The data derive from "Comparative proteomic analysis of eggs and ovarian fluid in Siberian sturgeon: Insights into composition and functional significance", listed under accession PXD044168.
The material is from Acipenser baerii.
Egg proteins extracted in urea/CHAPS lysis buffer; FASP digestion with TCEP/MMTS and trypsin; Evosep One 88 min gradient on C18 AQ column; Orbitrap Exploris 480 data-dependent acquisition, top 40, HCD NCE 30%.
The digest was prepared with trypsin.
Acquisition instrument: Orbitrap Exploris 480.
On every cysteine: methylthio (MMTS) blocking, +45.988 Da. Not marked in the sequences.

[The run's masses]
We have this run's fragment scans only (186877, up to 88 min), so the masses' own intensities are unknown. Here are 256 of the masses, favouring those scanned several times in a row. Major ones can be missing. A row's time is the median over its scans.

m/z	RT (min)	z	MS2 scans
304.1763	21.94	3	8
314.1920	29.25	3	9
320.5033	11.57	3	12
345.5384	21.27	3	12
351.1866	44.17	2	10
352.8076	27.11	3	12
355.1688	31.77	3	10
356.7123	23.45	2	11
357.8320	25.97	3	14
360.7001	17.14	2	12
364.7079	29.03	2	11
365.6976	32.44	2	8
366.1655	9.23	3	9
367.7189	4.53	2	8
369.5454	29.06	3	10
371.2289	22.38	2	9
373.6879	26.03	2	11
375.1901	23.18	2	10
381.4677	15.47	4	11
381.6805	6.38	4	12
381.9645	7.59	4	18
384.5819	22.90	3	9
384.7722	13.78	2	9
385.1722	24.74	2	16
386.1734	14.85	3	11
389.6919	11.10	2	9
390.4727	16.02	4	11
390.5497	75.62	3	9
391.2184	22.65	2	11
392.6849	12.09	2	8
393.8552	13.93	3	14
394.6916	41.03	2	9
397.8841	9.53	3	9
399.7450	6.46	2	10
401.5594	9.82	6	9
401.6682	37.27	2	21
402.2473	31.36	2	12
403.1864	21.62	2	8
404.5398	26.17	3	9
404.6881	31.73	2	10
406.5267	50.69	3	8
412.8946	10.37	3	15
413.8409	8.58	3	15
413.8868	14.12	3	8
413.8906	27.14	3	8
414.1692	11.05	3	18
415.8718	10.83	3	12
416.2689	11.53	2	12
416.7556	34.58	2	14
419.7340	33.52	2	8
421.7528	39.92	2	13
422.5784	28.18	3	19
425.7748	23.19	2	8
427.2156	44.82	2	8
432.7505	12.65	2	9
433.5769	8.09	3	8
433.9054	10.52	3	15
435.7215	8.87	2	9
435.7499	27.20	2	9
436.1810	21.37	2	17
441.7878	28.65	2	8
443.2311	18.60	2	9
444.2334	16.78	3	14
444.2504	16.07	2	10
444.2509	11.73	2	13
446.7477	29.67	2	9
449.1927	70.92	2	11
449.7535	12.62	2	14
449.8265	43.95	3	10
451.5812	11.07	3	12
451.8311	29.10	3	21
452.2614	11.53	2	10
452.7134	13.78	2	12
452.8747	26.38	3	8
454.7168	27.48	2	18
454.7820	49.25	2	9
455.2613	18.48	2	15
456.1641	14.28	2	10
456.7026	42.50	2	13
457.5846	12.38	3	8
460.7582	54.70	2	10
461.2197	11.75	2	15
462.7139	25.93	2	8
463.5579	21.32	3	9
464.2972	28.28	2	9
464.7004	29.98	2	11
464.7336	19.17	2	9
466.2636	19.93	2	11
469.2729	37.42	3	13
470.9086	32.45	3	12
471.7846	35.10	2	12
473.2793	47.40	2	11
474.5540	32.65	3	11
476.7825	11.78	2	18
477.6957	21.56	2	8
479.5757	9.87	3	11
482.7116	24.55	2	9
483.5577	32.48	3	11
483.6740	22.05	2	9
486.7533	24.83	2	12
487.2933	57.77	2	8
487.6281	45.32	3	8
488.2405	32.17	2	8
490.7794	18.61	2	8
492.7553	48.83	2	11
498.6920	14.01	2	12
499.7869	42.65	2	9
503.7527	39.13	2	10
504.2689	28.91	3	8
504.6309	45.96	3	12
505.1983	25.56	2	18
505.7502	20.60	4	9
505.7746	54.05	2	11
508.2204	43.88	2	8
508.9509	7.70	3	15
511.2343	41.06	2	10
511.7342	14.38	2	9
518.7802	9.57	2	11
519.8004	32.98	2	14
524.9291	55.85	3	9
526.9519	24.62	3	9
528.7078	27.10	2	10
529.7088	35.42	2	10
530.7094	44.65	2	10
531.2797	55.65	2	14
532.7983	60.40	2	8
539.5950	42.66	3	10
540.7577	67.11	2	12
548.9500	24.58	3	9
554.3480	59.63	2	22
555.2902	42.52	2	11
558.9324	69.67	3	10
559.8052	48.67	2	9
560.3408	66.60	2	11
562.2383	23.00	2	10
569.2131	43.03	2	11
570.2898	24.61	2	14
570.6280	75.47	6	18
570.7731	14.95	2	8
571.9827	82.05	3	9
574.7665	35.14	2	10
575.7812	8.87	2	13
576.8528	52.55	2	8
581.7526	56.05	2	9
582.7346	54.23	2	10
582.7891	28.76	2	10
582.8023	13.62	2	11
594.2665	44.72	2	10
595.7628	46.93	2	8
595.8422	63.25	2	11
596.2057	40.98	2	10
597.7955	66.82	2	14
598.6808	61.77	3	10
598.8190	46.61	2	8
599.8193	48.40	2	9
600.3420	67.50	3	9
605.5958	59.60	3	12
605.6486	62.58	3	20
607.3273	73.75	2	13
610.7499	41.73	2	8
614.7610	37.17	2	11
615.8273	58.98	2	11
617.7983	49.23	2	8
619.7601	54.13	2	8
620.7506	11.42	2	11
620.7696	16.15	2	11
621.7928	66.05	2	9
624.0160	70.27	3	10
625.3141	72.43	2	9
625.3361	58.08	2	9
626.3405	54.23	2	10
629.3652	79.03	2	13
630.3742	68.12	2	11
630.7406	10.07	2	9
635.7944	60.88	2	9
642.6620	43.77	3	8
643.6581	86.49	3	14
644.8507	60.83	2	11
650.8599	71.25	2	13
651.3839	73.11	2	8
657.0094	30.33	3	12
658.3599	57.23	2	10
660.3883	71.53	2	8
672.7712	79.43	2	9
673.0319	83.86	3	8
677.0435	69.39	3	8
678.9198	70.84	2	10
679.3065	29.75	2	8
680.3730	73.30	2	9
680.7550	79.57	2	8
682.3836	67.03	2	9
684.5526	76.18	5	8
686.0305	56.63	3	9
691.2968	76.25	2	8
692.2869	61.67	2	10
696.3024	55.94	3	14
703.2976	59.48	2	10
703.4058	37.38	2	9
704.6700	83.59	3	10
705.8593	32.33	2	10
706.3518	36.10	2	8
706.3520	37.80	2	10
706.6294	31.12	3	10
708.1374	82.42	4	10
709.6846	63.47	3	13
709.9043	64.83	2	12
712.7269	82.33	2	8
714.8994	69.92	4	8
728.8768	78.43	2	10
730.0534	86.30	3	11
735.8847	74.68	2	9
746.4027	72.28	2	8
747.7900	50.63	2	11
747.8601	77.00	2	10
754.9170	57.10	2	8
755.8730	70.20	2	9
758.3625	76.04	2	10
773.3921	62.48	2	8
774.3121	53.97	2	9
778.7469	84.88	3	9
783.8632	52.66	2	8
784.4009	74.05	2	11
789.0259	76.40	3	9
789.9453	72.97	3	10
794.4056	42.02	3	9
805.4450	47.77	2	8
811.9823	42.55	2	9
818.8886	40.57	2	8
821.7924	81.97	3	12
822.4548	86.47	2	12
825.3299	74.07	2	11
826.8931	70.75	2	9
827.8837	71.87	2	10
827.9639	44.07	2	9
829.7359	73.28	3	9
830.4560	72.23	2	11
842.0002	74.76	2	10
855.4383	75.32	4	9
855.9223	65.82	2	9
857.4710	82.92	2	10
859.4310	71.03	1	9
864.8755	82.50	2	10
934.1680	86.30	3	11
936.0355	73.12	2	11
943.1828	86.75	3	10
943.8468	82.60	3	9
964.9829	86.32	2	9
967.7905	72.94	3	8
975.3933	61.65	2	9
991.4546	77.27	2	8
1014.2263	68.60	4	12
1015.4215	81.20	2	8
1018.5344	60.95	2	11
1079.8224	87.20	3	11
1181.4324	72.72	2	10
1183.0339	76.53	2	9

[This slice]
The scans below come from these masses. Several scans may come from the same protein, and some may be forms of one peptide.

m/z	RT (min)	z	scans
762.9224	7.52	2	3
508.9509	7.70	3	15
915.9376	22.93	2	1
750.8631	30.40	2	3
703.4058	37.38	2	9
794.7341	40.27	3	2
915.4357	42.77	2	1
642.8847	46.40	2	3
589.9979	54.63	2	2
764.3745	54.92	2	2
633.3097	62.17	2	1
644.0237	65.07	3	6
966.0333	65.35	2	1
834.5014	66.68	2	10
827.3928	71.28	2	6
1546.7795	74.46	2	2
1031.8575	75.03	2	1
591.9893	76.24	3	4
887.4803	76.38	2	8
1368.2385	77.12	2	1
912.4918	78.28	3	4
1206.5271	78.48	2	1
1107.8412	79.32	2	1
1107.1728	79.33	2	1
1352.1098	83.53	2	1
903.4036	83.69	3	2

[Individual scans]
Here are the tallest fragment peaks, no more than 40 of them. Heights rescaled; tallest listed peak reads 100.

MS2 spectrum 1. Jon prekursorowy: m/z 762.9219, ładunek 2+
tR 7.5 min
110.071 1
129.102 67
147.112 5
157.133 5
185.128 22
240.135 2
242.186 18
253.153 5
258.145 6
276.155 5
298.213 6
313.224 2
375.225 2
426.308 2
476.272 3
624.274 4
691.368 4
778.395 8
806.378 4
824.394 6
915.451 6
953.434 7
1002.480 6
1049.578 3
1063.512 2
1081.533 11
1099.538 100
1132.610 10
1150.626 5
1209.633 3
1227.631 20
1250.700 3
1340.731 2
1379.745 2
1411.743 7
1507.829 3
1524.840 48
Peak annotations: 110.07 = immonium H, 129.10 = y1-H2O, 147.11 = y1, 157.13 = a2, 185.13 = b2, 242.19 = LK internal, 258.15 = y2-H2O, 276.16 = y2, 298.21 = b3, 313.22 = ALK internal, 375.23 = y3, 426.31 = b4, 476.27 = y4, 691.37 = y7, 778.40 = y8, 915.45 = y9, 1002.48 = y10, 1049.58 = b11, 1081.53 = y11-H2O, 1099.54 = y11, 1132.61 = b12-H2O, 1150.63 = b12, 1209.63 = y12-H2O, 1227.63 = y12, 1340.73 = y13, 1411.74 = y14, 1524.84 = precursor
What it could be: {"IALKPSHSSGATVEK": 0.99}
From: a variant or close relative of Vitellogenin (E1AW13, Acipenser baerii)

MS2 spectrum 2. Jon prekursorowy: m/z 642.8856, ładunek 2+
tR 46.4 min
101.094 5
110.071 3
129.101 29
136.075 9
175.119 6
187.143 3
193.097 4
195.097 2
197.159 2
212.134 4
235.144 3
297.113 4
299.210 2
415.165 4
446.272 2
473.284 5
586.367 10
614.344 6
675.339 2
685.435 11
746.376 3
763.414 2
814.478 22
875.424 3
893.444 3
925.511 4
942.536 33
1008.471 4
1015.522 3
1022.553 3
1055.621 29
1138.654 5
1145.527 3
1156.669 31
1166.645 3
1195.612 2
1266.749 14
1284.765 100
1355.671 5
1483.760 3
Peak annotations: 175.12 = y1, 473.28 = y4, 586.37 = y5, 685.44 = y6, 814.48 = y7, 925.51 = y8-NH3, 942.54 = y8, 1055.62 = y9, 1138.65 = y10-H2O, 1156.67 = y10, 1284.77 = precursor
What it could be: {"KTIQEVLQAVR": 0.99}
From: a variant or close relative of Vitellogenin (E1AW13, Acipenser baerii)

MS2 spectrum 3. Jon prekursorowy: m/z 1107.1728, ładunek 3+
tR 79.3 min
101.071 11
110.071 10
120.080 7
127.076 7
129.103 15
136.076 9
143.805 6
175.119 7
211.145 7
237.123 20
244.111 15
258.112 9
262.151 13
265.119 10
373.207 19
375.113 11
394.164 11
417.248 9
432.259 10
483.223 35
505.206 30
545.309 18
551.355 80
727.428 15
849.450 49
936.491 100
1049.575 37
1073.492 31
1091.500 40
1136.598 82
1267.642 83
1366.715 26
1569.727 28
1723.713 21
Peak annotations: 101.07 = immonium Q, 120.08 = immonium F, 175.12 = y1, 262.15 = y2, 375.11 = PCQ internal, 432.26 = y4, 505.21 = b4, 849.45 = y8, 936.49 = y9, 1049.58 = y10, 1073.49 = b9-H2O, 1091.50 = b9, 1136.60 = y11, 1267.64 = y12, 1366.72 = y13
What it could be: {"ENNFKIESEPCQQETEVMSLSAQAFAVSR isolated at M+1": 0.80}
From: a variant or close relative of Vitellogenin (E1AW13, Acipenser baerii), if the peptide is right

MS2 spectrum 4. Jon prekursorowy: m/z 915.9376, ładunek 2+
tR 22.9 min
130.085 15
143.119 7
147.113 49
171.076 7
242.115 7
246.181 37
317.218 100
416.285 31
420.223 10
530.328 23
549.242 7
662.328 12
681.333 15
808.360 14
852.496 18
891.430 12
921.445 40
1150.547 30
Peak annotations: 130.09 = y1-NH3, 147.11 = y1, 171.08 = b2-H2O, 242.12 = b3-H2O, 246.18 = y2, 317.22 = y3, 416.29 = y4, 530.33 = y5, 549.24 = PENHA internal, 662.33 = PENHAL internal, 808.36 = b8, 921.45 = b9, 1150.55 = b12
What it could be: {"STAPENHALSAACNVAVK isolated at M+2": 0.90}
From: a variant or close relative of Vitellogenin (E1AW13, Acipenser baerii)

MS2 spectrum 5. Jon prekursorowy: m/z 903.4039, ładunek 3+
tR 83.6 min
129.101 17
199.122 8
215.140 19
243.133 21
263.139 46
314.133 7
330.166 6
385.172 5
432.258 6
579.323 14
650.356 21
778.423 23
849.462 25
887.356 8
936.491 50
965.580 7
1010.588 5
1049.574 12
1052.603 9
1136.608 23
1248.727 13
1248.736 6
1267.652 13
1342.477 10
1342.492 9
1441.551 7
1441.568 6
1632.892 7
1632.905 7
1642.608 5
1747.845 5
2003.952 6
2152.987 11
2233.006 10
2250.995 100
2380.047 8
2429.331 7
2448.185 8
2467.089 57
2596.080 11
Peak annotations: 215.14 = a2, 243.13 = b2, 314.13 = SEP internal, 330.17 = b3, 432.26 = y4, 579.32 = y5, 650.36 = y6, 778.42 = y7, 849.46 = y8, 936.49 = y9, 1049.57 = y10, 1136.61 = y11, 1267.65 = y12, 1342.49 = b11, 1441.55 = b12, 1642.61 = b14-NH3, 1747.85 = y16, 2003.95 = y18, 2233.01 = y20-NH3
What it could be: {"IESEPCQQETEVMSLSAQAFAVSR with a sodium ion in place of a proton (+21.982 Da) (unlocalised)": 0.90}
From: a variant or close relative of Vitellogenin (E1AW13, Acipenser baerii)

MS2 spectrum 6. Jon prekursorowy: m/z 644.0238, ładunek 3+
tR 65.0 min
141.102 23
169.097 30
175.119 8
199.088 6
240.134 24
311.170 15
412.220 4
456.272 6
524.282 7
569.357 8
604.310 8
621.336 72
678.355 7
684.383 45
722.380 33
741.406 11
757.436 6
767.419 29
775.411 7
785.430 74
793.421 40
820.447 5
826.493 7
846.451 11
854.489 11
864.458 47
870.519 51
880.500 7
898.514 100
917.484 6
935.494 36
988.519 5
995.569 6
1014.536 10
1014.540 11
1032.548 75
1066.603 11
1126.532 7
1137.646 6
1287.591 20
Peak annotations: 141.10 = PA-CO internal, 169.10 = PA internal, 175.12 = y1, 240.13 = PAA internal, 311.17 = y5^2+, 412.22 = PAAAT internal, 456.27 = b3, 524.28 = y4, 569.36 = b4, 604.31 = y5-NH3, 621.34 = y5, 684.38 = b5, 722.38 = y6, 757.44 = a6, 767.42 = b6-H2O, 775.41 = y7-H2O, 785.43 = b6, 793.42 = y7, 846.45 = y8-H2O, 864.46 = y8, 870.52 = a7, 880.50 = b7-H2O, 898.51 = b7, 917.48 = y9-H2O, 935.49 = y9, 995.57 = b8, 1014.54 = y10-H2O, 1032.55 = y10, 1066.60 = b9, 1137.65 = b10
What it could be: {"RWILDTLPAAATPTTFR": 0.99}
From: a variant or close relative of Vitellogenin (E1AW13, Acipenser baerii)

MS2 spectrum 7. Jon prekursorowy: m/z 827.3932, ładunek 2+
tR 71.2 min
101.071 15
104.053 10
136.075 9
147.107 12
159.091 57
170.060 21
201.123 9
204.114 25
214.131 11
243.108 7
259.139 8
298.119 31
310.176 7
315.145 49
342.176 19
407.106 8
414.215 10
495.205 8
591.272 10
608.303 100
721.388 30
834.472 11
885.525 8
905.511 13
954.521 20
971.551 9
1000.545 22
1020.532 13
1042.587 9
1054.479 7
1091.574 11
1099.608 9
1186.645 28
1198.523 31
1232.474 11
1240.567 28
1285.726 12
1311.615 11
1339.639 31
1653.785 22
Peak annotations: 101.07 = immonium Q, 136.08 = immonium Y, 159.09 = immonium W, 298.12 = b2-NH3, 310.18 = y2, 315.15 = b2, 407.11 = CADA internal, 414.22 = b3, 591.27 = y5-NH3, 608.30 = y5, 721.39 = y6, 834.47 = y7, 905.51 = y8, 1020.53 = y9, 1091.57 = y10, 1240.57 = y11, 1339.64 = y12, 1653.79 = precursor
What it could be: {"WQVCADAILPSNYK": 0.99}
From: a variant or close relative of Vitellogenin (E1AW13, Acipenser baerii)
Probable second peptide in the scan: VNQIGSVMESIQACK (2+, m/z 826.89): 342.18 = b3, 495.21 = y4, 1054.48 = y9, 1198.52 = y11, 1311.62 = y12

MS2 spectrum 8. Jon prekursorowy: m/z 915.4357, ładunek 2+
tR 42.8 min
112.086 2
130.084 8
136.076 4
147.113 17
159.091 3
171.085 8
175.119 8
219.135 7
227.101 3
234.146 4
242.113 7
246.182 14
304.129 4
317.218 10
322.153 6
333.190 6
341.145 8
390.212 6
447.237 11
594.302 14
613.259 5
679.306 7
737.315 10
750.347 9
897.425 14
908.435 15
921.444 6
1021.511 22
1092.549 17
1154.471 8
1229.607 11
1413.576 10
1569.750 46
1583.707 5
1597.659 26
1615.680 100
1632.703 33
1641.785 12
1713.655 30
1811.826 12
Peak annotations: 130.08 = y1-NH3, 147.11 = y1, 242.11 = b3-H2O, 246.18 = y2, 317.22 = y3, 341.15 = PEN internal, 737.32 = b7, 908.44 = y9, 921.44 = b9, 1021.51 = y10, 1092.55 = y11, 1229.61 = y12, 1413.58 = b14, 1569.75 = y15, 1583.71 = b16
What it could be: {"STAPENHALSAACNVAVK isolated at M+1": 0.99}
From: a variant or close relative of Vitellogenin (E1AW13, Acipenser baerii)

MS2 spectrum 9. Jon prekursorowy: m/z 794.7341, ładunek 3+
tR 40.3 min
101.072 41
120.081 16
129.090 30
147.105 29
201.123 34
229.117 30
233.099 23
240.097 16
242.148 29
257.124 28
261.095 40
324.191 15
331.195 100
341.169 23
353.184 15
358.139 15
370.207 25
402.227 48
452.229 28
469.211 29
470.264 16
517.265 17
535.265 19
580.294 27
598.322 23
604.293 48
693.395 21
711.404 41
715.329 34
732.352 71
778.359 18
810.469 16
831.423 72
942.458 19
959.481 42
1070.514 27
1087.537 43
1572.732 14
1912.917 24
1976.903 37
Peak annotations: 101.07 = immonium Q, 201.12 = a2, 229.12 = b2, 242.15 = LQ internal, 257.12 = QQ internal, 324.19 = b3-H2O, 331.20 = y3, 370.21 = LQQ internal, 402.23 = y4, 470.26 = b4, 517.27 = y5, 535.27 = y10-H2O^2+, 598.32 = b5, 604.29 = y6, 693.40 = b6-H2O, 711.40 = b6, 715.33 = y7-NH3, 732.35 = y7, 778.36 = y14-NH3^2+, 810.47 = b7, 831.42 = y8, 942.46 = y9-NH3, 959.48 = y9, 1070.51 = y10-NH3, 1087.54 = y10, 1572.73 = y14, 1912.92 = y17
What it could be: {"EVLQQLVQN(deam)NQQQVQSDAPSK": 0.55, "EVLQQLVQNN(deam)QQQVQSDAPSK": 0.30, "EVLQQLVQ(deam)NNQQQVQSDAPSK": 0.10}
Positional isomers that this scan does not fully resolve.
From: a variant or close relative of Vitellogenin (E1AW13, Acipenser baerii)

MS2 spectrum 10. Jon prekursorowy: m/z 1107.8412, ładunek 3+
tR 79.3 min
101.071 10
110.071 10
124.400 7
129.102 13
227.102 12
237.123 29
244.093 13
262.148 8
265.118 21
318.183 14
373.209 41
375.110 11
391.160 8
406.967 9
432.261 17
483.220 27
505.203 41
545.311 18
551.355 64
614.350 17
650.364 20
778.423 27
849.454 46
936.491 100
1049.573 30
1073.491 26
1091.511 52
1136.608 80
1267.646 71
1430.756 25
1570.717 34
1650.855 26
Peak annotations: 101.07 = immonium Q, 227.10 = EP internal, 244.09 = b2, 262.15 = y2, 318.18 = FAV internal, 432.26 = y4, 505.20 = b4, 650.36 = y6, 778.42 = y7, 849.45 = y8, 936.49 = y9, 1049.57 = y10, 1073.49 = b9-H2O, 1091.51 = b9, 1136.61 = y11, 1267.65 = y12
What it could be: {"ENNFKIESEPCQQETEVMSLSAQAFAVSR isolated at M+3": 0.80}
From: a variant or close relative of Vitellogenin (E1AW13, Acipenser baerii), if the peptide is right

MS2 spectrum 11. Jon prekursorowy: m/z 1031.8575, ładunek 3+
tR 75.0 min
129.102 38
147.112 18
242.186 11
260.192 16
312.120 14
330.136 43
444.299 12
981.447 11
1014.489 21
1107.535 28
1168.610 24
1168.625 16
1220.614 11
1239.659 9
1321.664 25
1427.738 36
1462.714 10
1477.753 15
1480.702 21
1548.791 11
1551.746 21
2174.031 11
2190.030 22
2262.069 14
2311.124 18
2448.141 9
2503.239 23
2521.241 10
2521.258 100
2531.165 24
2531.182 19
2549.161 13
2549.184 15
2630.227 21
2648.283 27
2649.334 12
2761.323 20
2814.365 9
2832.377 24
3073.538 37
Peak annotations: 129.10 = y1-H2O, 147.11 = y1, 242.19 = y2-H2O, 260.19 = y2, 312.12 = b3-H2O, 330.14 = b3, 1168.63 = y10, 1239.66 = y11, 1427.74 = y13, 1462.71 = b13-H2O, 1480.70 = b13, 1551.75 = b14, 2174.03 = y20, 2190.03 = b20, 2311.12 = y21, 2448.14 = b22, 2503.24 = y23-H2O, 2521.26 = y23, 2531.17 = b23-H2O, 2549.18 = b23, 2630.23 = b24-H2O, 2648.28 = b24, 2649.33 = y24, 2761.32 = b25, 2814.37 = b26-H2O, 2832.38 = b26
What it could be: {"EEALKPLHDFANDAISTAHEEETVLALK isolated at M+2": 0.99}
From: a variant or close relative of Vitellogenin (E1AW13, Acipenser baerii)

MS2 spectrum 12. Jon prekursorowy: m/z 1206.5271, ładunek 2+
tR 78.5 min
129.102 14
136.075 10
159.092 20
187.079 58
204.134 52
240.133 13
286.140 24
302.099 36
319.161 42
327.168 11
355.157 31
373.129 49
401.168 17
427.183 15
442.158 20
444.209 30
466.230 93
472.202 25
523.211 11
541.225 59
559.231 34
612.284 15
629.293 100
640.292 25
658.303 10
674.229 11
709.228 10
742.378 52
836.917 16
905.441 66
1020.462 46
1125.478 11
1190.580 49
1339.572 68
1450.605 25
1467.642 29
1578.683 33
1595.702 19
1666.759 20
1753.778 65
Peak annotations: 129.10 = y1-H2O, 136.08 = immonium Y, 204.13 = y2, 286.14 = EGV internal, 302.10 = DEG internal, 319.16 = y3, 373.13 = b4, 401.17 = DEGV internal, 444.21 = a5, 466.23 = y4, 472.20 = b5, 541.23 = b6-H2O, 559.23 = b6, 629.29 = y5, 640.29 = b7-H2O, 658.30 = b7, 742.38 = y6, 905.44 = y7, 1020.46 = y8, 1190.58 = y10, 1339.57 = y11, 1450.61 = y12-NH3, 1467.64 = y12, 1578.68 = y13-NH3, 1595.70 = y13, 1753.78 = y15
What it could be: {"ADEGVSVSAQQCGLDYLYFDGK isolated at M+1": 0.99}
From: a variant or close relative of Vitellogenin (E1AW13, Acipenser baerii)

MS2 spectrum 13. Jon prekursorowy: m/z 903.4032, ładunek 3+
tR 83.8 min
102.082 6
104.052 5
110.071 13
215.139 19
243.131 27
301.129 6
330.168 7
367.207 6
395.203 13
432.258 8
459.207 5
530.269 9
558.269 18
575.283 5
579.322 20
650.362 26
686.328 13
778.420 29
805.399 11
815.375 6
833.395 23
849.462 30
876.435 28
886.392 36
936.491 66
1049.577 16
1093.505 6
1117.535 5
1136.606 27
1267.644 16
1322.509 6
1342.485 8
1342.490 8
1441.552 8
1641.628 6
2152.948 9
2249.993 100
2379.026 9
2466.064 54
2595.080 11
The same precursor as scan 5 and at about the same time. The peaks in common include that scan's y5, y6, y7, y8, y9, y10, y11 and y12.
Peak annotations: 104.05 = immonium M, 215.14 = a2, 243.13 = b2, 330.17 = b3, 432.26 = y4, 459.21 = b4, 579.32 = y5, 650.36 = y6, 778.42 = y7, 849.46 = y8, 936.49 = y9, 1049.58 = y10, 1136.61 = y11, 1267.64 = y12, 1342.49 = b11, 1441.55 = b12, 1641.63 = b14-H2O, 2152.95 = y19, 2249.99 = y20, 2379.03 = y21, 2466.06 = y22, 2595.08 = y23
What it could be: {"IESEPCQQETEVMSLSAQAFAVSR and a sodium ion in place of a proton (+21.982 Da), position not fixed by the fragments": 0.90}
From: a variant or close relative of Vitellogenin (E1AW13, Acipenser baerii)

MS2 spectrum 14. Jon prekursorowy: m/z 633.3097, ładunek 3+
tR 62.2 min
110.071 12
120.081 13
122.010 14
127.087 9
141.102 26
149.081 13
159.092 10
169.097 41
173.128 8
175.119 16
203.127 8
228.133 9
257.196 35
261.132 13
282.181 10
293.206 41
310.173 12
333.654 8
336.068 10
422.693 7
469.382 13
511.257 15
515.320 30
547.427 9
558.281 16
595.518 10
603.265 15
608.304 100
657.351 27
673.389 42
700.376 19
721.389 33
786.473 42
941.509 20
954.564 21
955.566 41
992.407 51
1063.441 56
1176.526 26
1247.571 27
Peak annotations: 159.09 = immonium W, 310.17 = y2, 336.07 = CAD internal, 511.26 = y4, 558.28 = b4, 608.30 = y5, 657.35 = b5, 721.39 = y6, 992.41 = b8, 1063.44 = b9, 1176.53 = b10
What it could be: {"SRWQVCADAILPSNYK isolated at M+1": 0.99}
From: a variant or close relative of Vitellogenin (E1AW13, Acipenser baerii)

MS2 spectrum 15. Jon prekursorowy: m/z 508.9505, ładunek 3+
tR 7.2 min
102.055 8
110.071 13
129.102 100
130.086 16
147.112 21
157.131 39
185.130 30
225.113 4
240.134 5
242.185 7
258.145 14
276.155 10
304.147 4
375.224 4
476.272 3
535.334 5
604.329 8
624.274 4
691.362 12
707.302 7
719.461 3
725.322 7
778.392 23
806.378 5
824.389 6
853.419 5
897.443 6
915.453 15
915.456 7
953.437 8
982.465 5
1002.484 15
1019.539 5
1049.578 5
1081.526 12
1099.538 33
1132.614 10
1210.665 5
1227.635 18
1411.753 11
Same neutral mass as scan 1, in a different charge state and at about the same time. Shared peaks include that scan's y4, y7, y8, y9, y10, y11, y12 and y14.
Peak annotations: 102.06 = immonium E, 110.07 = immonium H, 129.10 = y1-H2O, 130.09 = y1-NH3, 147.11 = y1, 157.13 = a2, 185.13 = b2, 242.19 = LK internal, 258.15 = y2-H2O, 276.16 = y2, 375.22 = y3, 476.27 = y4, 604.33 = y6, 691.36 = y7, 778.39 = y8, 897.44 = y9-H2O, 915.45 = y9, 1002.48 = y10, 1049.58 = b11, 1081.53 = y11-H2O, 1099.54 = y11, 1132.61 = b12-H2O, 1227.64 = y12, 1411.75 = y14
What it could be: {"IALKPSHSSGATVEK": 0.99}
From: a variant or close relative of Vitellogenin (E1AW13, Acipenser baerii)

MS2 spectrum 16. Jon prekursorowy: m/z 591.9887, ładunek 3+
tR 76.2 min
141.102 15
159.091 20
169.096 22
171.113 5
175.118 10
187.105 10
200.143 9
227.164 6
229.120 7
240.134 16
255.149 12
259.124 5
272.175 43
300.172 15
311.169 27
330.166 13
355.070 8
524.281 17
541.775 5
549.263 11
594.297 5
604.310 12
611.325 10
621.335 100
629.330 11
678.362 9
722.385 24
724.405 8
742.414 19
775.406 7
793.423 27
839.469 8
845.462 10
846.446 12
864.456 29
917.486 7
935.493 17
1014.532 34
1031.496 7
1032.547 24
Against scan 6, this peptide measures about 156.11 Da lighter. Shared peaks include scan 6's y4, y5, y5^2+, y6, y7, y8, y9 and y10. Shifted by that mass: that scan's b3 to 300.17 (b2 here), b6 to 629.33 (b5 here), b7 to 742.41 (b6 here), b8 to 839.47 (b7 here).
Peak annotations: 141.10 = PA-CO internal, 159.09 = immonium W, 169.10 = PA internal, 175.12 = y1, 229.12 = LD internal, 240.13 = PAA internal, 272.18 = a2, 300.17 = b2, 311.17 = y5^2+, 330.17 = LDT internal, 524.28 = y4, 604.31 = y5-NH3, 611.33 = b5-H2O, 621.34 = y5, 629.33 = b5, 722.39 = y6, 724.41 = b6-H2O, 742.41 = b6, 775.41 = y7-H2O, 793.42 = y7, 839.47 = b7, 846.45 = y8-H2O, 864.46 = y8, 917.49 = y9-H2O, 935.49 = y9, 1014.53 = y10-H2O, 1032.55 = y10
What it could be: {"WILDTLPAAATPTTFR": 0.99}
From: a variant or close relative of Vitellogenin (E1AW13, Acipenser baerii)

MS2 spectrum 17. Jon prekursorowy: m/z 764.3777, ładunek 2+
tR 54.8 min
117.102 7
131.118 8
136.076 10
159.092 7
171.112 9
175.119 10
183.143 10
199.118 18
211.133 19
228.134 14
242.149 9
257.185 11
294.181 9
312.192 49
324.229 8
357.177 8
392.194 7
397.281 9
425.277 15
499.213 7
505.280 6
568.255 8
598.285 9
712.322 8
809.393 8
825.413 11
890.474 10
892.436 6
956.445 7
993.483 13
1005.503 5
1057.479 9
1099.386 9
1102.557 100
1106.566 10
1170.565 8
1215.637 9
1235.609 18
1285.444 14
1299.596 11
Peak annotations: 175.12 = y1, 228.13 = b2, 357.18 = b3, 568.26 = y4, 809.39 = y6, 892.44 = y7-CH4SO, 993.48 = y8-CH4SO, 1057.48 = y8, 1106.57 = b9, 1170.57 = y9, 1235.61 = y10-CH4SO, 1299.60 = y10
What it could be: {"VQELTM(ox)QLFMDR isolated at M+1": 0.90}
From: a variant or close relative of Vitellogenin (E1AW13, Acipenser baerii)

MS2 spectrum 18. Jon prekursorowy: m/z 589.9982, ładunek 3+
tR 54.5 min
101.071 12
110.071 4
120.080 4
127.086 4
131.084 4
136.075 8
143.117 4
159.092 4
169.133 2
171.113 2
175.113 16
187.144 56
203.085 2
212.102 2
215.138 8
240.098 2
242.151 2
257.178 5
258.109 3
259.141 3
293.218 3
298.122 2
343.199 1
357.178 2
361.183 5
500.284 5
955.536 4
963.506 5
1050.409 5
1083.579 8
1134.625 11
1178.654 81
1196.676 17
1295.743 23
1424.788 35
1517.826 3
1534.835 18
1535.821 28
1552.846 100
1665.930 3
Peak annotations: 101.07 = immonium Q, 143.12 = AV-CO internal, 171.11 = AV internal, 187.14 = a2, 215.14 = b2, 240.10 = QE-H2O internal, 242.15 = IQ internal, 258.11 = QE internal, 343.20 = b3, 357.18 = QEV internal, 500.28 = y4, 955.54 = y8, 1178.65 = y10-H2O, 1196.68 = y10, 1295.74 = y11, 1424.79 = y12, 1534.84 = y13-H2O, 1535.82 = y13-NH3, 1552.85 = y13, 1665.93 = y14
What it could be: {"TIQEVLQAVREPVER isolated at M+1": 0.99}
From: a variant or close relative of Vitellogenin (E1AW13, Acipenser baerii)

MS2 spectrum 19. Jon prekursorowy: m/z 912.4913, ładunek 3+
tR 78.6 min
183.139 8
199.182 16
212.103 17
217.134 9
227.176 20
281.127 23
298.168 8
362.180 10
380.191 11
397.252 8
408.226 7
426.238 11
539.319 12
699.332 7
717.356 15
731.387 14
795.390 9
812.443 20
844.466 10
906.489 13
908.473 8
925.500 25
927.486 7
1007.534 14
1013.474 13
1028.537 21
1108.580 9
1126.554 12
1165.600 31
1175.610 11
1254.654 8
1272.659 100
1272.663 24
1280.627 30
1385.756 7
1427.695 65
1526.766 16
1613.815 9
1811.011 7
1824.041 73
Peak annotations: 199.18 = a2, 227.18 = b2, 397.25 = y3, 426.24 = PLSQ internal, 539.32 = PLSQL internal, 795.39 = b7-NH3, 906.49 = precursor-H2O^3+, 908.47 = b8-NH3, 925.50 = b8, 927.49 = y9, 1028.54 = y10, 1175.61 = y11, 1254.65 = y12-H2O, 1272.66 = y12, 1385.76 = y13
What it could be: {"LLIN(deam)NNEIPLSQLPFTDSSGAIHIK": 0.35, "LLINN(deam)NEIPLSQLPFTDSSGAIHIK": 0.35, "LLINNN(deam)EIPLSQLPFTDSSGAIHIK": 0.20}
Positional isomers that this scan does not fully resolve.
From: a variant or close relative of Vitellogenin (E1AW13, Acipenser baerii)

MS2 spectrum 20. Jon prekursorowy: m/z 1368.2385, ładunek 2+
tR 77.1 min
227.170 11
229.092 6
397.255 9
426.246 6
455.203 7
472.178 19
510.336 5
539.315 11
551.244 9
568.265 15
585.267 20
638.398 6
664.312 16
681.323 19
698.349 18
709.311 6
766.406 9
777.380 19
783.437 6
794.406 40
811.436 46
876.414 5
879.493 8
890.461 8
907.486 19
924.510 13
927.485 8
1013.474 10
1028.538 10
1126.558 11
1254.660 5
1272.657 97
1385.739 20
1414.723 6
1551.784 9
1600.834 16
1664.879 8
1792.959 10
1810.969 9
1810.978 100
Peak annotations: 229.09 = NN internal, 397.26 = y3, 472.18 = NNNE internal, 510.34 = y4, 539.32 = PLSQL internal, 638.40 = y6, 783.44 = a7, 794.41 = b7-NH3, 811.44 = b7, 907.49 = b8-NH3, 924.51 = b8, 927.49 = y9, 1028.54 = y10, 1254.66 = y23^2+, 1272.66 = y12, 1385.74 = y13, 1600.83 = y15, 1792.96 = y17-H2O, 1810.97 = y17
What it could be: {"LLINNNEIPLSQLPFTDSSGAIHIK isolated at M+1": 0.90}
From: a variant or close relative of Vitellogenin (E1AW13, Acipenser baerii)

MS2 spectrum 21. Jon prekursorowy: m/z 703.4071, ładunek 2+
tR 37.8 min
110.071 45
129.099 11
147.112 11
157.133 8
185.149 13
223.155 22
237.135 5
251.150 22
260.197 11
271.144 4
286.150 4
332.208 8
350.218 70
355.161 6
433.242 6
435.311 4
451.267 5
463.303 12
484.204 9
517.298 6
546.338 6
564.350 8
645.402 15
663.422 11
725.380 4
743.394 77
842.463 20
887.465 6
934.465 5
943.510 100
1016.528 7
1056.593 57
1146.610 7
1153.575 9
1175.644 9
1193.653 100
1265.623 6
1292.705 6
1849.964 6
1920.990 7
Peak annotations: 110.07 = immonium H, 147.11 = y1, 223.16 = HI-CO internal, 237.14 = VH internal, 251.15 = HI internal, 260.20 = y2, 350.22 = b3, 355.16 = PEQ internal, 435.31 = a4, 451.27 = VHIT internal, 463.30 = b4, 484.20 = PEQE internal, 517.30 = y4, 546.34 = b5-H2O, 564.35 = b5, 645.40 = b6-H2O, 663.42 = b6, 725.38 = y6-H2O, 743.39 = y6, 842.46 = y7, 943.51 = y8, 1056.59 = y9, 1146.61 = b10, 1175.64 = y10-H2O, 1193.65 = y10
What it could be: {"LVHITVPEQELK": 0.99}
From: a variant or close relative of Vitellogenin (E1AW13, Acipenser baerii)

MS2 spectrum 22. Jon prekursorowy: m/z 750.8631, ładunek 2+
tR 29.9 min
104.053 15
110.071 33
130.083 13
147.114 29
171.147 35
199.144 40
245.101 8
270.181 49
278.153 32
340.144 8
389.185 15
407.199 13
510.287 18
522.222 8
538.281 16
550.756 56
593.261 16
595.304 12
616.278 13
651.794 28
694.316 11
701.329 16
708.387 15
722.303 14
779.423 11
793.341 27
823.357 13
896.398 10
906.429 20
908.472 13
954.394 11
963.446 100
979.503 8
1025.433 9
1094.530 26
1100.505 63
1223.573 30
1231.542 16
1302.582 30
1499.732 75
Peak annotations: 104.05 = immonium M, 110.07 = immonium H, 147.11 = y1, 171.15 = a2, 199.14 = b2, 270.18 = b3, 278.15 = y2, 340.14 = AMH internal, 389.19 = y3-H2O, 407.20 = y3, 510.29 = a5, 522.22 = y4, 538.28 = b5, 550.76 = y10^2+, 593.26 = y5, 595.30 = b6, 616.28 = y11^2+, 651.79 = y12^2+, 701.33 = y13^2+, 708.39 = b7, 722.30 = y6, 779.42 = b8, 793.34 = y7, 906.43 = y8, 908.47 = b9, 963.45 = y9, 979.50 = b10, 1094.53 = b11, 1100.51 = y10, 1223.57 = b12, 1231.54 = y11, 1302.58 = y12
What it could be: {"VVAMHGLAEADEMK": 0.99}
From: a variant or close relative of Vitellogenin (E1AW13, Acipenser baerii)

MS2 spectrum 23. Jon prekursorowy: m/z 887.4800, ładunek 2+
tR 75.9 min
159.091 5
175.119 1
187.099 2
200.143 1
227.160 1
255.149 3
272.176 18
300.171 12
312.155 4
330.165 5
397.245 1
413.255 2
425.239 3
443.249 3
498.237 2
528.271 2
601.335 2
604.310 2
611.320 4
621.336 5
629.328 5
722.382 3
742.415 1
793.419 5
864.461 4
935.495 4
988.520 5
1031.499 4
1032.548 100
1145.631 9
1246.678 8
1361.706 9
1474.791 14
Same neutral mass as scan 16, in a different charge state and at about the same time. Shared peaks include that scan's b6, y1, y5, y6, y7, y8, y9 and y10.
Peak annotations: 159.09 = immonium W, 175.12 = y1, 272.18 = a2, 300.17 = b2, 312.16 = LDT-H2O internal, 330.17 = LDT internal, 413.26 = b3, 443.25 = ILDT internal, 601.34 = a5, 604.31 = y5-NH3, 611.32 = b5-H2O, 621.34 = y5, 629.33 = b5, 722.38 = y6, 742.42 = b6, 793.42 = y7, 864.46 = y8, 935.50 = y9, 1032.55 = y10, 1145.63 = y11, 1246.68 = y12, 1361.71 = y13, 1474.79 = y14
What it could be: {"WILDTLPAAATPTTFR": 0.99}
From: a variant or close relative of Vitellogenin (E1AW13, Acipenser baerii)

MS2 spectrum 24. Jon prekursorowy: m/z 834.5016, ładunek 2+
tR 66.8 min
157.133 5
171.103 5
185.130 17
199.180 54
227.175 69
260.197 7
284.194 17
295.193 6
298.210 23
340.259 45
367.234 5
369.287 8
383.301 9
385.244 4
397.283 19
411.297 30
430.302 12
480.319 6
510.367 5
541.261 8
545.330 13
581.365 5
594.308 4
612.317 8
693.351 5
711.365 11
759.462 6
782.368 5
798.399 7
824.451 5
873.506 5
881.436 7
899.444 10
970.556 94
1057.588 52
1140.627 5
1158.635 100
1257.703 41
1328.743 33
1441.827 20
Peak annotations: 157.13 = LA-CO internal, 185.13 = LA internal, 199.18 = a2, 227.18 = b2, 260.20 = y2, 284.19 = LAV internal, 298.21 = ILA internal, 340.26 = b3, 383.30 = a4, 385.24 = LAVT internal, 397.28 = ILAV internal, 411.30 = b4, 430.30 = y4, 510.37 = b5, 541.26 = PNTID internal, 545.33 = y5, 759.46 = y7, 873.51 = y8, 970.56 = y9, 1057.59 = y10, 1140.63 = y11-H2O, 1158.64 = y11, 1257.70 = y12, 1328.74 = y13, 1441.83 = y14
What it could be: {"IILAVTSPNTIDAVIK": 0.99}
From: a variant or close relative of Vitellogenin (E1AW13, Acipenser baerii)

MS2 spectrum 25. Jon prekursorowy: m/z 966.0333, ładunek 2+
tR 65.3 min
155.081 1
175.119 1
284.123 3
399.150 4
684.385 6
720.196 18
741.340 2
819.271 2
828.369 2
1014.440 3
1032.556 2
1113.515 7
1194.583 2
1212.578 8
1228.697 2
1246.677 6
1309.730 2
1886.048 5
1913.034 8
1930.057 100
Peak annotations: 175.12 = y1, 684.39 = b5, 1032.56 = y10, 1246.68 = y12, 1309.73 = b12, 1930.06 = precursor
What it could be: {"RWILDTLPAAATPTTFR isolated at M+1": 0.90}
From: a variant or close relative of Vitellogenin (E1AW13, Acipenser baerii)

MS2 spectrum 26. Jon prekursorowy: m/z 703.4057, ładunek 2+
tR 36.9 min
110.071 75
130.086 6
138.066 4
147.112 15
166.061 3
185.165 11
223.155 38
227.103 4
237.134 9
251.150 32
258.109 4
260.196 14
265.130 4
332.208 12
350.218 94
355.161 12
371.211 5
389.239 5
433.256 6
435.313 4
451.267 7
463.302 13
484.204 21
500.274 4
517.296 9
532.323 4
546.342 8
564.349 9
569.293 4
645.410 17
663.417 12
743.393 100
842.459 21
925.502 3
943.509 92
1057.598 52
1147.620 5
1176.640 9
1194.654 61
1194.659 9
The same precursor as scan 21. Shared peaks include scan 21's b5, b6, y1, y2, y4, y6, y7 and y8.
Peak annotations: 110.07 = immonium H, 130.09 = y1-NH3, 147.11 = y1, 185.17 = a2, 223.16 = HI-CO internal, 227.10 = PE internal, 237.13 = VH internal, 251.15 = HI internal, 258.11 = EQ internal, 260.20 = y2, 350.22 = b3, 355.16 = PEQ internal, 389.24 = y3, 451.27 = VHIT internal, 463.30 = b4, 484.20 = PEQE internal, 500.27 = y4-NH3, 517.30 = y4, 546.34 = b5-H2O, 564.35 = b5, 645.41 = b6-H2O, 663.42 = b6, 743.39 = y6, 842.46 = y7, 925.50 = y8-H2O, 943.51 = y8
What it could be: {"LVHITVPEQELK": 0.99}
From: a variant or close relative of Vitellogenin (E1AW13, Acipenser baerii)

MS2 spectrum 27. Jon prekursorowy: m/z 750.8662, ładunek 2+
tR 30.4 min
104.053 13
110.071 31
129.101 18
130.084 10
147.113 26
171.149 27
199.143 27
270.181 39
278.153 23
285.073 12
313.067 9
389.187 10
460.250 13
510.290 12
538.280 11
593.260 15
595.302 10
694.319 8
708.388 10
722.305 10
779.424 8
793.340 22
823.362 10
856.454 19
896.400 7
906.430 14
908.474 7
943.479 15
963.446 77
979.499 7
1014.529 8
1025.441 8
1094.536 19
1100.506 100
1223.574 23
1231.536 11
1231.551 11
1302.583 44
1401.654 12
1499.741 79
The same precursor as scan 22. The peaks in common include that scan's y5, y6, y7, y8, y9, y10, y11 and y12.
Peak annotations: 104.05 = immonium M, 110.07 = immonium H, 129.10 = y1-H2O, 147.11 = y1, 171.15 = a2, 199.14 = b2, 270.18 = b3, 278.15 = y2, 389.19 = y3-H2O, 538.28 = b5, 593.26 = y5, 595.30 = b6, 708.39 = b7, 722.31 = y6, 779.42 = b8, 793.34 = y7, 906.43 = y8, 908.47 = b9, 963.45 = y9, 979.50 = b10, 1094.54 = b11, 1100.51 = y10, 1223.57 = b12, 1231.55 = y11, 1302.58 = y12, 1401.65 = y13
What it could be: {"VVAMHGLAEADEMK": 0.99}
From: a variant or close relative of Vitellogenin (E1AW13, Acipenser baerii)

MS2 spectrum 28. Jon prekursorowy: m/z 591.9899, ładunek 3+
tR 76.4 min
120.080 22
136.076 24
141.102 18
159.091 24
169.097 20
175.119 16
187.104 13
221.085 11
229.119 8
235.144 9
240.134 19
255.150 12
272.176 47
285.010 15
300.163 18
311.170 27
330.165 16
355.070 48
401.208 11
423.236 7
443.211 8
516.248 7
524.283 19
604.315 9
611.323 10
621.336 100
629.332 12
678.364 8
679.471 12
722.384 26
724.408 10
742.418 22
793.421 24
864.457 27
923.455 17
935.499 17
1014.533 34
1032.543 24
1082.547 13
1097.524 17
Same neutral mass as scan 23, in a different charge state. Shared peaks include scan 23's b6, y1, y5, y6, y7, y8, y9 and y10.
Peak annotations: 120.08 = immonium F, 141.10 = PA-CO internal, 159.09 = immonium W, 169.10 = PA internal, 175.12 = y1, 229.12 = LD internal, 240.13 = PAA internal, 272.18 = a2, 311.17 = y5^2+, 330.17 = LDT internal, 423.24 = y3, 524.28 = y4, 604.32 = y5-NH3, 611.32 = b5-H2O, 621.34 = y5, 629.33 = b5, 722.38 = y6, 724.41 = b6-H2O, 742.42 = b6, 793.42 = y7, 864.46 = y8, 935.50 = y9, 1014.53 = y10-H2O, 1032.54 = y10
What it could be: {"WILDTLPAAATPTTFR": 0.99}
From: a variant or close relative of Vitellogenin (E1AW13, Acipenser baerii)

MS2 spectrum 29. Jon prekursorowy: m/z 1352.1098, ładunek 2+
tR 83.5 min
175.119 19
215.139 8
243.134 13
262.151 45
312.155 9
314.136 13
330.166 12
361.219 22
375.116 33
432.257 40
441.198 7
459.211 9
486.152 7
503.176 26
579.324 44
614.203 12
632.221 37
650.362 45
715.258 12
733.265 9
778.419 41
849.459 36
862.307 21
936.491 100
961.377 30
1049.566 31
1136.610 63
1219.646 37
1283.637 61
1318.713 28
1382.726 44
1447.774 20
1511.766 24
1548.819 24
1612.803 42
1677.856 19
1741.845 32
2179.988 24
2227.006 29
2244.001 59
Peak annotations: 175.12 = y1, 215.14 = a2, 243.13 = b2, 262.15 = y2, 312.16 = b3-H2O, 314.14 = SEP internal, 330.17 = b3, 361.22 = y3, 375.12 = PCQ internal, 432.26 = y4, 441.20 = b4-H2O, 459.21 = b4, 503.18 = PCQQ internal, 579.32 = y5, 632.22 = PCQQE internal, 650.36 = y6, 733.27 = PCQQET internal, 778.42 = y7, 849.46 = y8, 936.49 = y9, 961.38 = b8, 1049.57 = y10, 1136.61 = y11, 1219.65 = y12-CH4SO, 1283.64 = y12, 1318.71 = y13-CH4SO, 1382.73 = y13, 1511.77 = y14, 1612.80 = y15, 1677.86 = y16-CH4SO, 1741.85 = y16, 2227.01 = y20-NH3, 2244.00 = y20
What it could be: {"IESEPCQQETEVM(ox)SLSAQAFAVSR isolated at M+1": 0.99}
From: a variant or close relative of Vitellogenin (E1AW13, Acipenser baerii)

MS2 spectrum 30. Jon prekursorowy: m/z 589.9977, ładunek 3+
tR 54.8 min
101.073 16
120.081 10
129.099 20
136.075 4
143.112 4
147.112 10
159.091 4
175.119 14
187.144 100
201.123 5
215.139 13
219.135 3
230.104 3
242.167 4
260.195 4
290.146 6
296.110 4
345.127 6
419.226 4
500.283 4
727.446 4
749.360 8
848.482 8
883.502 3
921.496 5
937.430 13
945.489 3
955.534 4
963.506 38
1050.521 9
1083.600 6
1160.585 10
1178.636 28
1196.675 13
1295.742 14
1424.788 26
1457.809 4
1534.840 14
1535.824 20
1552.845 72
Peak annotations: 175.12 = y1, 187.14 = a2, 215.14 = b2, 500.28 = y4, 955.53 = y8, 1083.60 = y9, 1196.68 = y10, 1295.74 = y11, 1424.79 = y12, 1534.84 = y13-H2O, 1535.82 = y13-NH3, 1552.85 = y13
What it could be: {"TIQEVLQAVREPVER isolated at M+1": 0.99}
From: a variant or close relative of Vitellogenin (E1AW13, Acipenser baerii)

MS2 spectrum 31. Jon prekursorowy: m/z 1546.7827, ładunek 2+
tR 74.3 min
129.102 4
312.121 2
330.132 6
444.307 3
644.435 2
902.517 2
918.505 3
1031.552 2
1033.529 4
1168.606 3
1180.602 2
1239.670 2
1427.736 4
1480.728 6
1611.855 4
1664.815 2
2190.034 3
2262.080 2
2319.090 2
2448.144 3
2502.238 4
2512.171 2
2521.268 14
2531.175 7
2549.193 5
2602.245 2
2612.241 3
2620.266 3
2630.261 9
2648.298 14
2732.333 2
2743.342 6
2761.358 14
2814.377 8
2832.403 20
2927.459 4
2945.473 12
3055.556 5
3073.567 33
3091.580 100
Peak annotations: 129.10 = y1-H2O, 312.12 = b3-H2O, 330.13 = b3, 644.44 = y6, 902.52 = y8, 918.51 = b8, 1031.55 = y9, 1033.53 = b9, 1168.61 = y10, 1180.60 = b10, 1239.67 = y11, 1427.74 = y13, 1480.73 = b13, 1611.86 = y15, 1664.82 = b15, 2190.03 = b20, 2319.09 = b21, 2448.14 = b22, 2521.27 = y23, 2531.18 = b23-H2O, 2549.19 = b23, 2620.27 = a24, 2630.26 = b24-H2O, 2648.30 = b24, 2743.34 = b25-H2O, 2761.36 = b25, 2814.38 = b26-H2O, 2832.40 = b26, 2927.46 = b27-H2O, 2945.47 = b27, 3091.58 = precursor
What it could be: {"EEALKPLHDFANDAISTAHEEETVLALK isolated at M+1": 0.99}
From: a variant or close relative of Vitellogenin (E1AW13, Acipenser baerii)

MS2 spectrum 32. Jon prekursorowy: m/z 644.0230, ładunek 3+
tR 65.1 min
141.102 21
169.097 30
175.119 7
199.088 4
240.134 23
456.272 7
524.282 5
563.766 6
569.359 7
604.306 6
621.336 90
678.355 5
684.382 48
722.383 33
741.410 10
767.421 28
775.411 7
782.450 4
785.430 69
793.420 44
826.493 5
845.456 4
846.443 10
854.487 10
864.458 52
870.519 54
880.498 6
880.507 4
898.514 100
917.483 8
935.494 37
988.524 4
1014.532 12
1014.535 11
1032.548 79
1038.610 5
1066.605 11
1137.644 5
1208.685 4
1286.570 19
Same precursor as scan 6 and at about the same time. The peaks in common include that scan's y1, y4, y5, y6, y7, y8, y9 and y10.
Peak annotations: 141.10 = PA-CO internal, 169.10 = PA internal, 175.12 = y1, 240.13 = PAA internal, 456.27 = b3, 524.28 = y4, 569.36 = b4, 604.31 = y5-NH3, 621.34 = y5, 684.38 = b5, 722.38 = y6, 767.42 = b6-H2O, 775.41 = y7-H2O, 785.43 = b6, 793.42 = y7, 846.44 = y8-H2O, 864.46 = y8, 870.52 = a7, 880.51 = b7-H2O, 898.51 = b7, 917.48 = y9-H2O, 935.49 = y9, 1014.54 = y10-H2O, 1032.55 = y10, 1038.61 = a9, 1066.61 = b9, 1137.64 = b10, 1208.69 = b11
What it could be: {"RWILDTLPAAATPTTFR": 0.99}
From: a variant or close relative of Vitellogenin (E1AW13, Acipenser baerii)

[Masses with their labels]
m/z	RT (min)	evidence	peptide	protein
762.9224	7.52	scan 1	IALKPSHSSGATVEK	a variant or close relative of Vitellogenin (E1AW13)
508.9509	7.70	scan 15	IALKPSHSSGATVEK	a variant or close relative of Vitellogenin (E1AW13)
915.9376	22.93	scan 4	STAPENHALSAACNVAVK isolated at M+2	a variant or close relative of Vitellogenin (E1AW13)
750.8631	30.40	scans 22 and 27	VVAMHGLAEADEMK	a variant or close relative of Vitellogenin (E1AW13)
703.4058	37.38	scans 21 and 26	LVHITVPEQELK	a variant or close relative of Vitellogenin (E1AW13)
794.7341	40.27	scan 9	EVLQQLVQN(deam)NQQQVQSDAPSK (site uncertain)	a variant or close relative of Vitellogenin (E1AW13)
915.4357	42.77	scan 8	STAPENHALSAACNVAVK isolated at M+1	a variant or close relative of Vitellogenin (E1AW13)
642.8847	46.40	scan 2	KTIQEVLQAVR	a variant or close relative of Vitellogenin (E1AW13)
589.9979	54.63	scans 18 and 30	TIQEVLQAVREPVER isolated at M+1	a variant or close relative of Vitellogenin (E1AW13)
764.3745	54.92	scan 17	VQELTM(ox)QLFMDR isolated at M+1	a variant or close relative of Vitellogenin (E1AW13)
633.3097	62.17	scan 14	SRWQVCADAILPSNYK isolated at M+1	a variant or close relative of Vitellogenin (E1AW13)
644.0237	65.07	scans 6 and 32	RWILDTLPAAATPTTFR	a variant or close relative of Vitellogenin (E1AW13)
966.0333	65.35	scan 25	RWILDTLPAAATPTTFR isolated at M+1	a variant or close relative of Vitellogenin (E1AW13)
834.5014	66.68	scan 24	IILAVTSPNTIDAVIK	a variant or close relative of Vitellogenin (E1AW13)
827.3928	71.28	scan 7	WQVCADAILPSNYK	a variant or close relative of Vitellogenin (E1AW13)
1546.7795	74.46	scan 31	EEALKPLHDFANDAISTAHEEETVLALK isolated at M+1	a variant or close relative of Vitellogenin (E1AW13)
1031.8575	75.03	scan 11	EEALKPLHDFANDAISTAHEEETVLALK isolated at M+2	a variant or close relative of Vitellogenin (E1AW13)
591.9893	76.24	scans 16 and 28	WILDTLPAAATPTTFR	a variant or close relative of Vitellogenin (E1AW13)
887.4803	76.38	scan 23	WILDTLPAAATPTTFR	a variant or close relative of Vitellogenin (E1AW13)
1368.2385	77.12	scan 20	LLINNNEIPLSQLPFTDSSGAIHIK isolated at M+1	a variant or close relative of Vitellogenin (E1AW13)
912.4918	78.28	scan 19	LLIN(deam)NNEIPLSQLPFTDSSGAIHIK (site uncertain)	a variant or close relative of Vitellogenin (E1AW13)
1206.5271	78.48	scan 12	ADEGVSVSAQQCGLDYLYFDGK isolated at M+1	a variant or close relative of Vitellogenin (E1AW13)
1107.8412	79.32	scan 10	ENNFKIESEPCQQETEVMSLSAQAFAVSR isolated at M+3 (uncertain)	a variant or close relative of Vitellogenin (E1AW13), if the peptide is right
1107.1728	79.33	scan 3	ENNFKIESEPCQQETEVMSLSAQAFAVSR isolated at M+1 (uncertain)	a variant or close relative of Vitellogenin (E1AW13), if the peptide is right
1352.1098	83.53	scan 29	IESEPCQQETEVM(ox)SLSAQAFAVSR isolated at M+1	a variant or close relative of Vitellogenin (E1AW13)
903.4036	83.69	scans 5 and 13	IESEPCQQETEVMSLSAQAFAVSR and a sodium ion in place of a proton (+21.982 Da), position not fixed by the fragments	a variant or close relative of Vitellogenin (E1AW13)

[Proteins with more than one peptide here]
- Scans 1, 2, 4, 5, 6, 7, 8, 9, 11, 12, 13, 14, 15, 16, 17, 18, 19, 20, 21, 22, 23, 24, 25, 26, 27, 28, 29, 30, 31 and 32: 17 peptides of Vitellogenin (E1AW13, Acipenser baerii) or of its close relatives. Scans 3 and 10 may belong here too.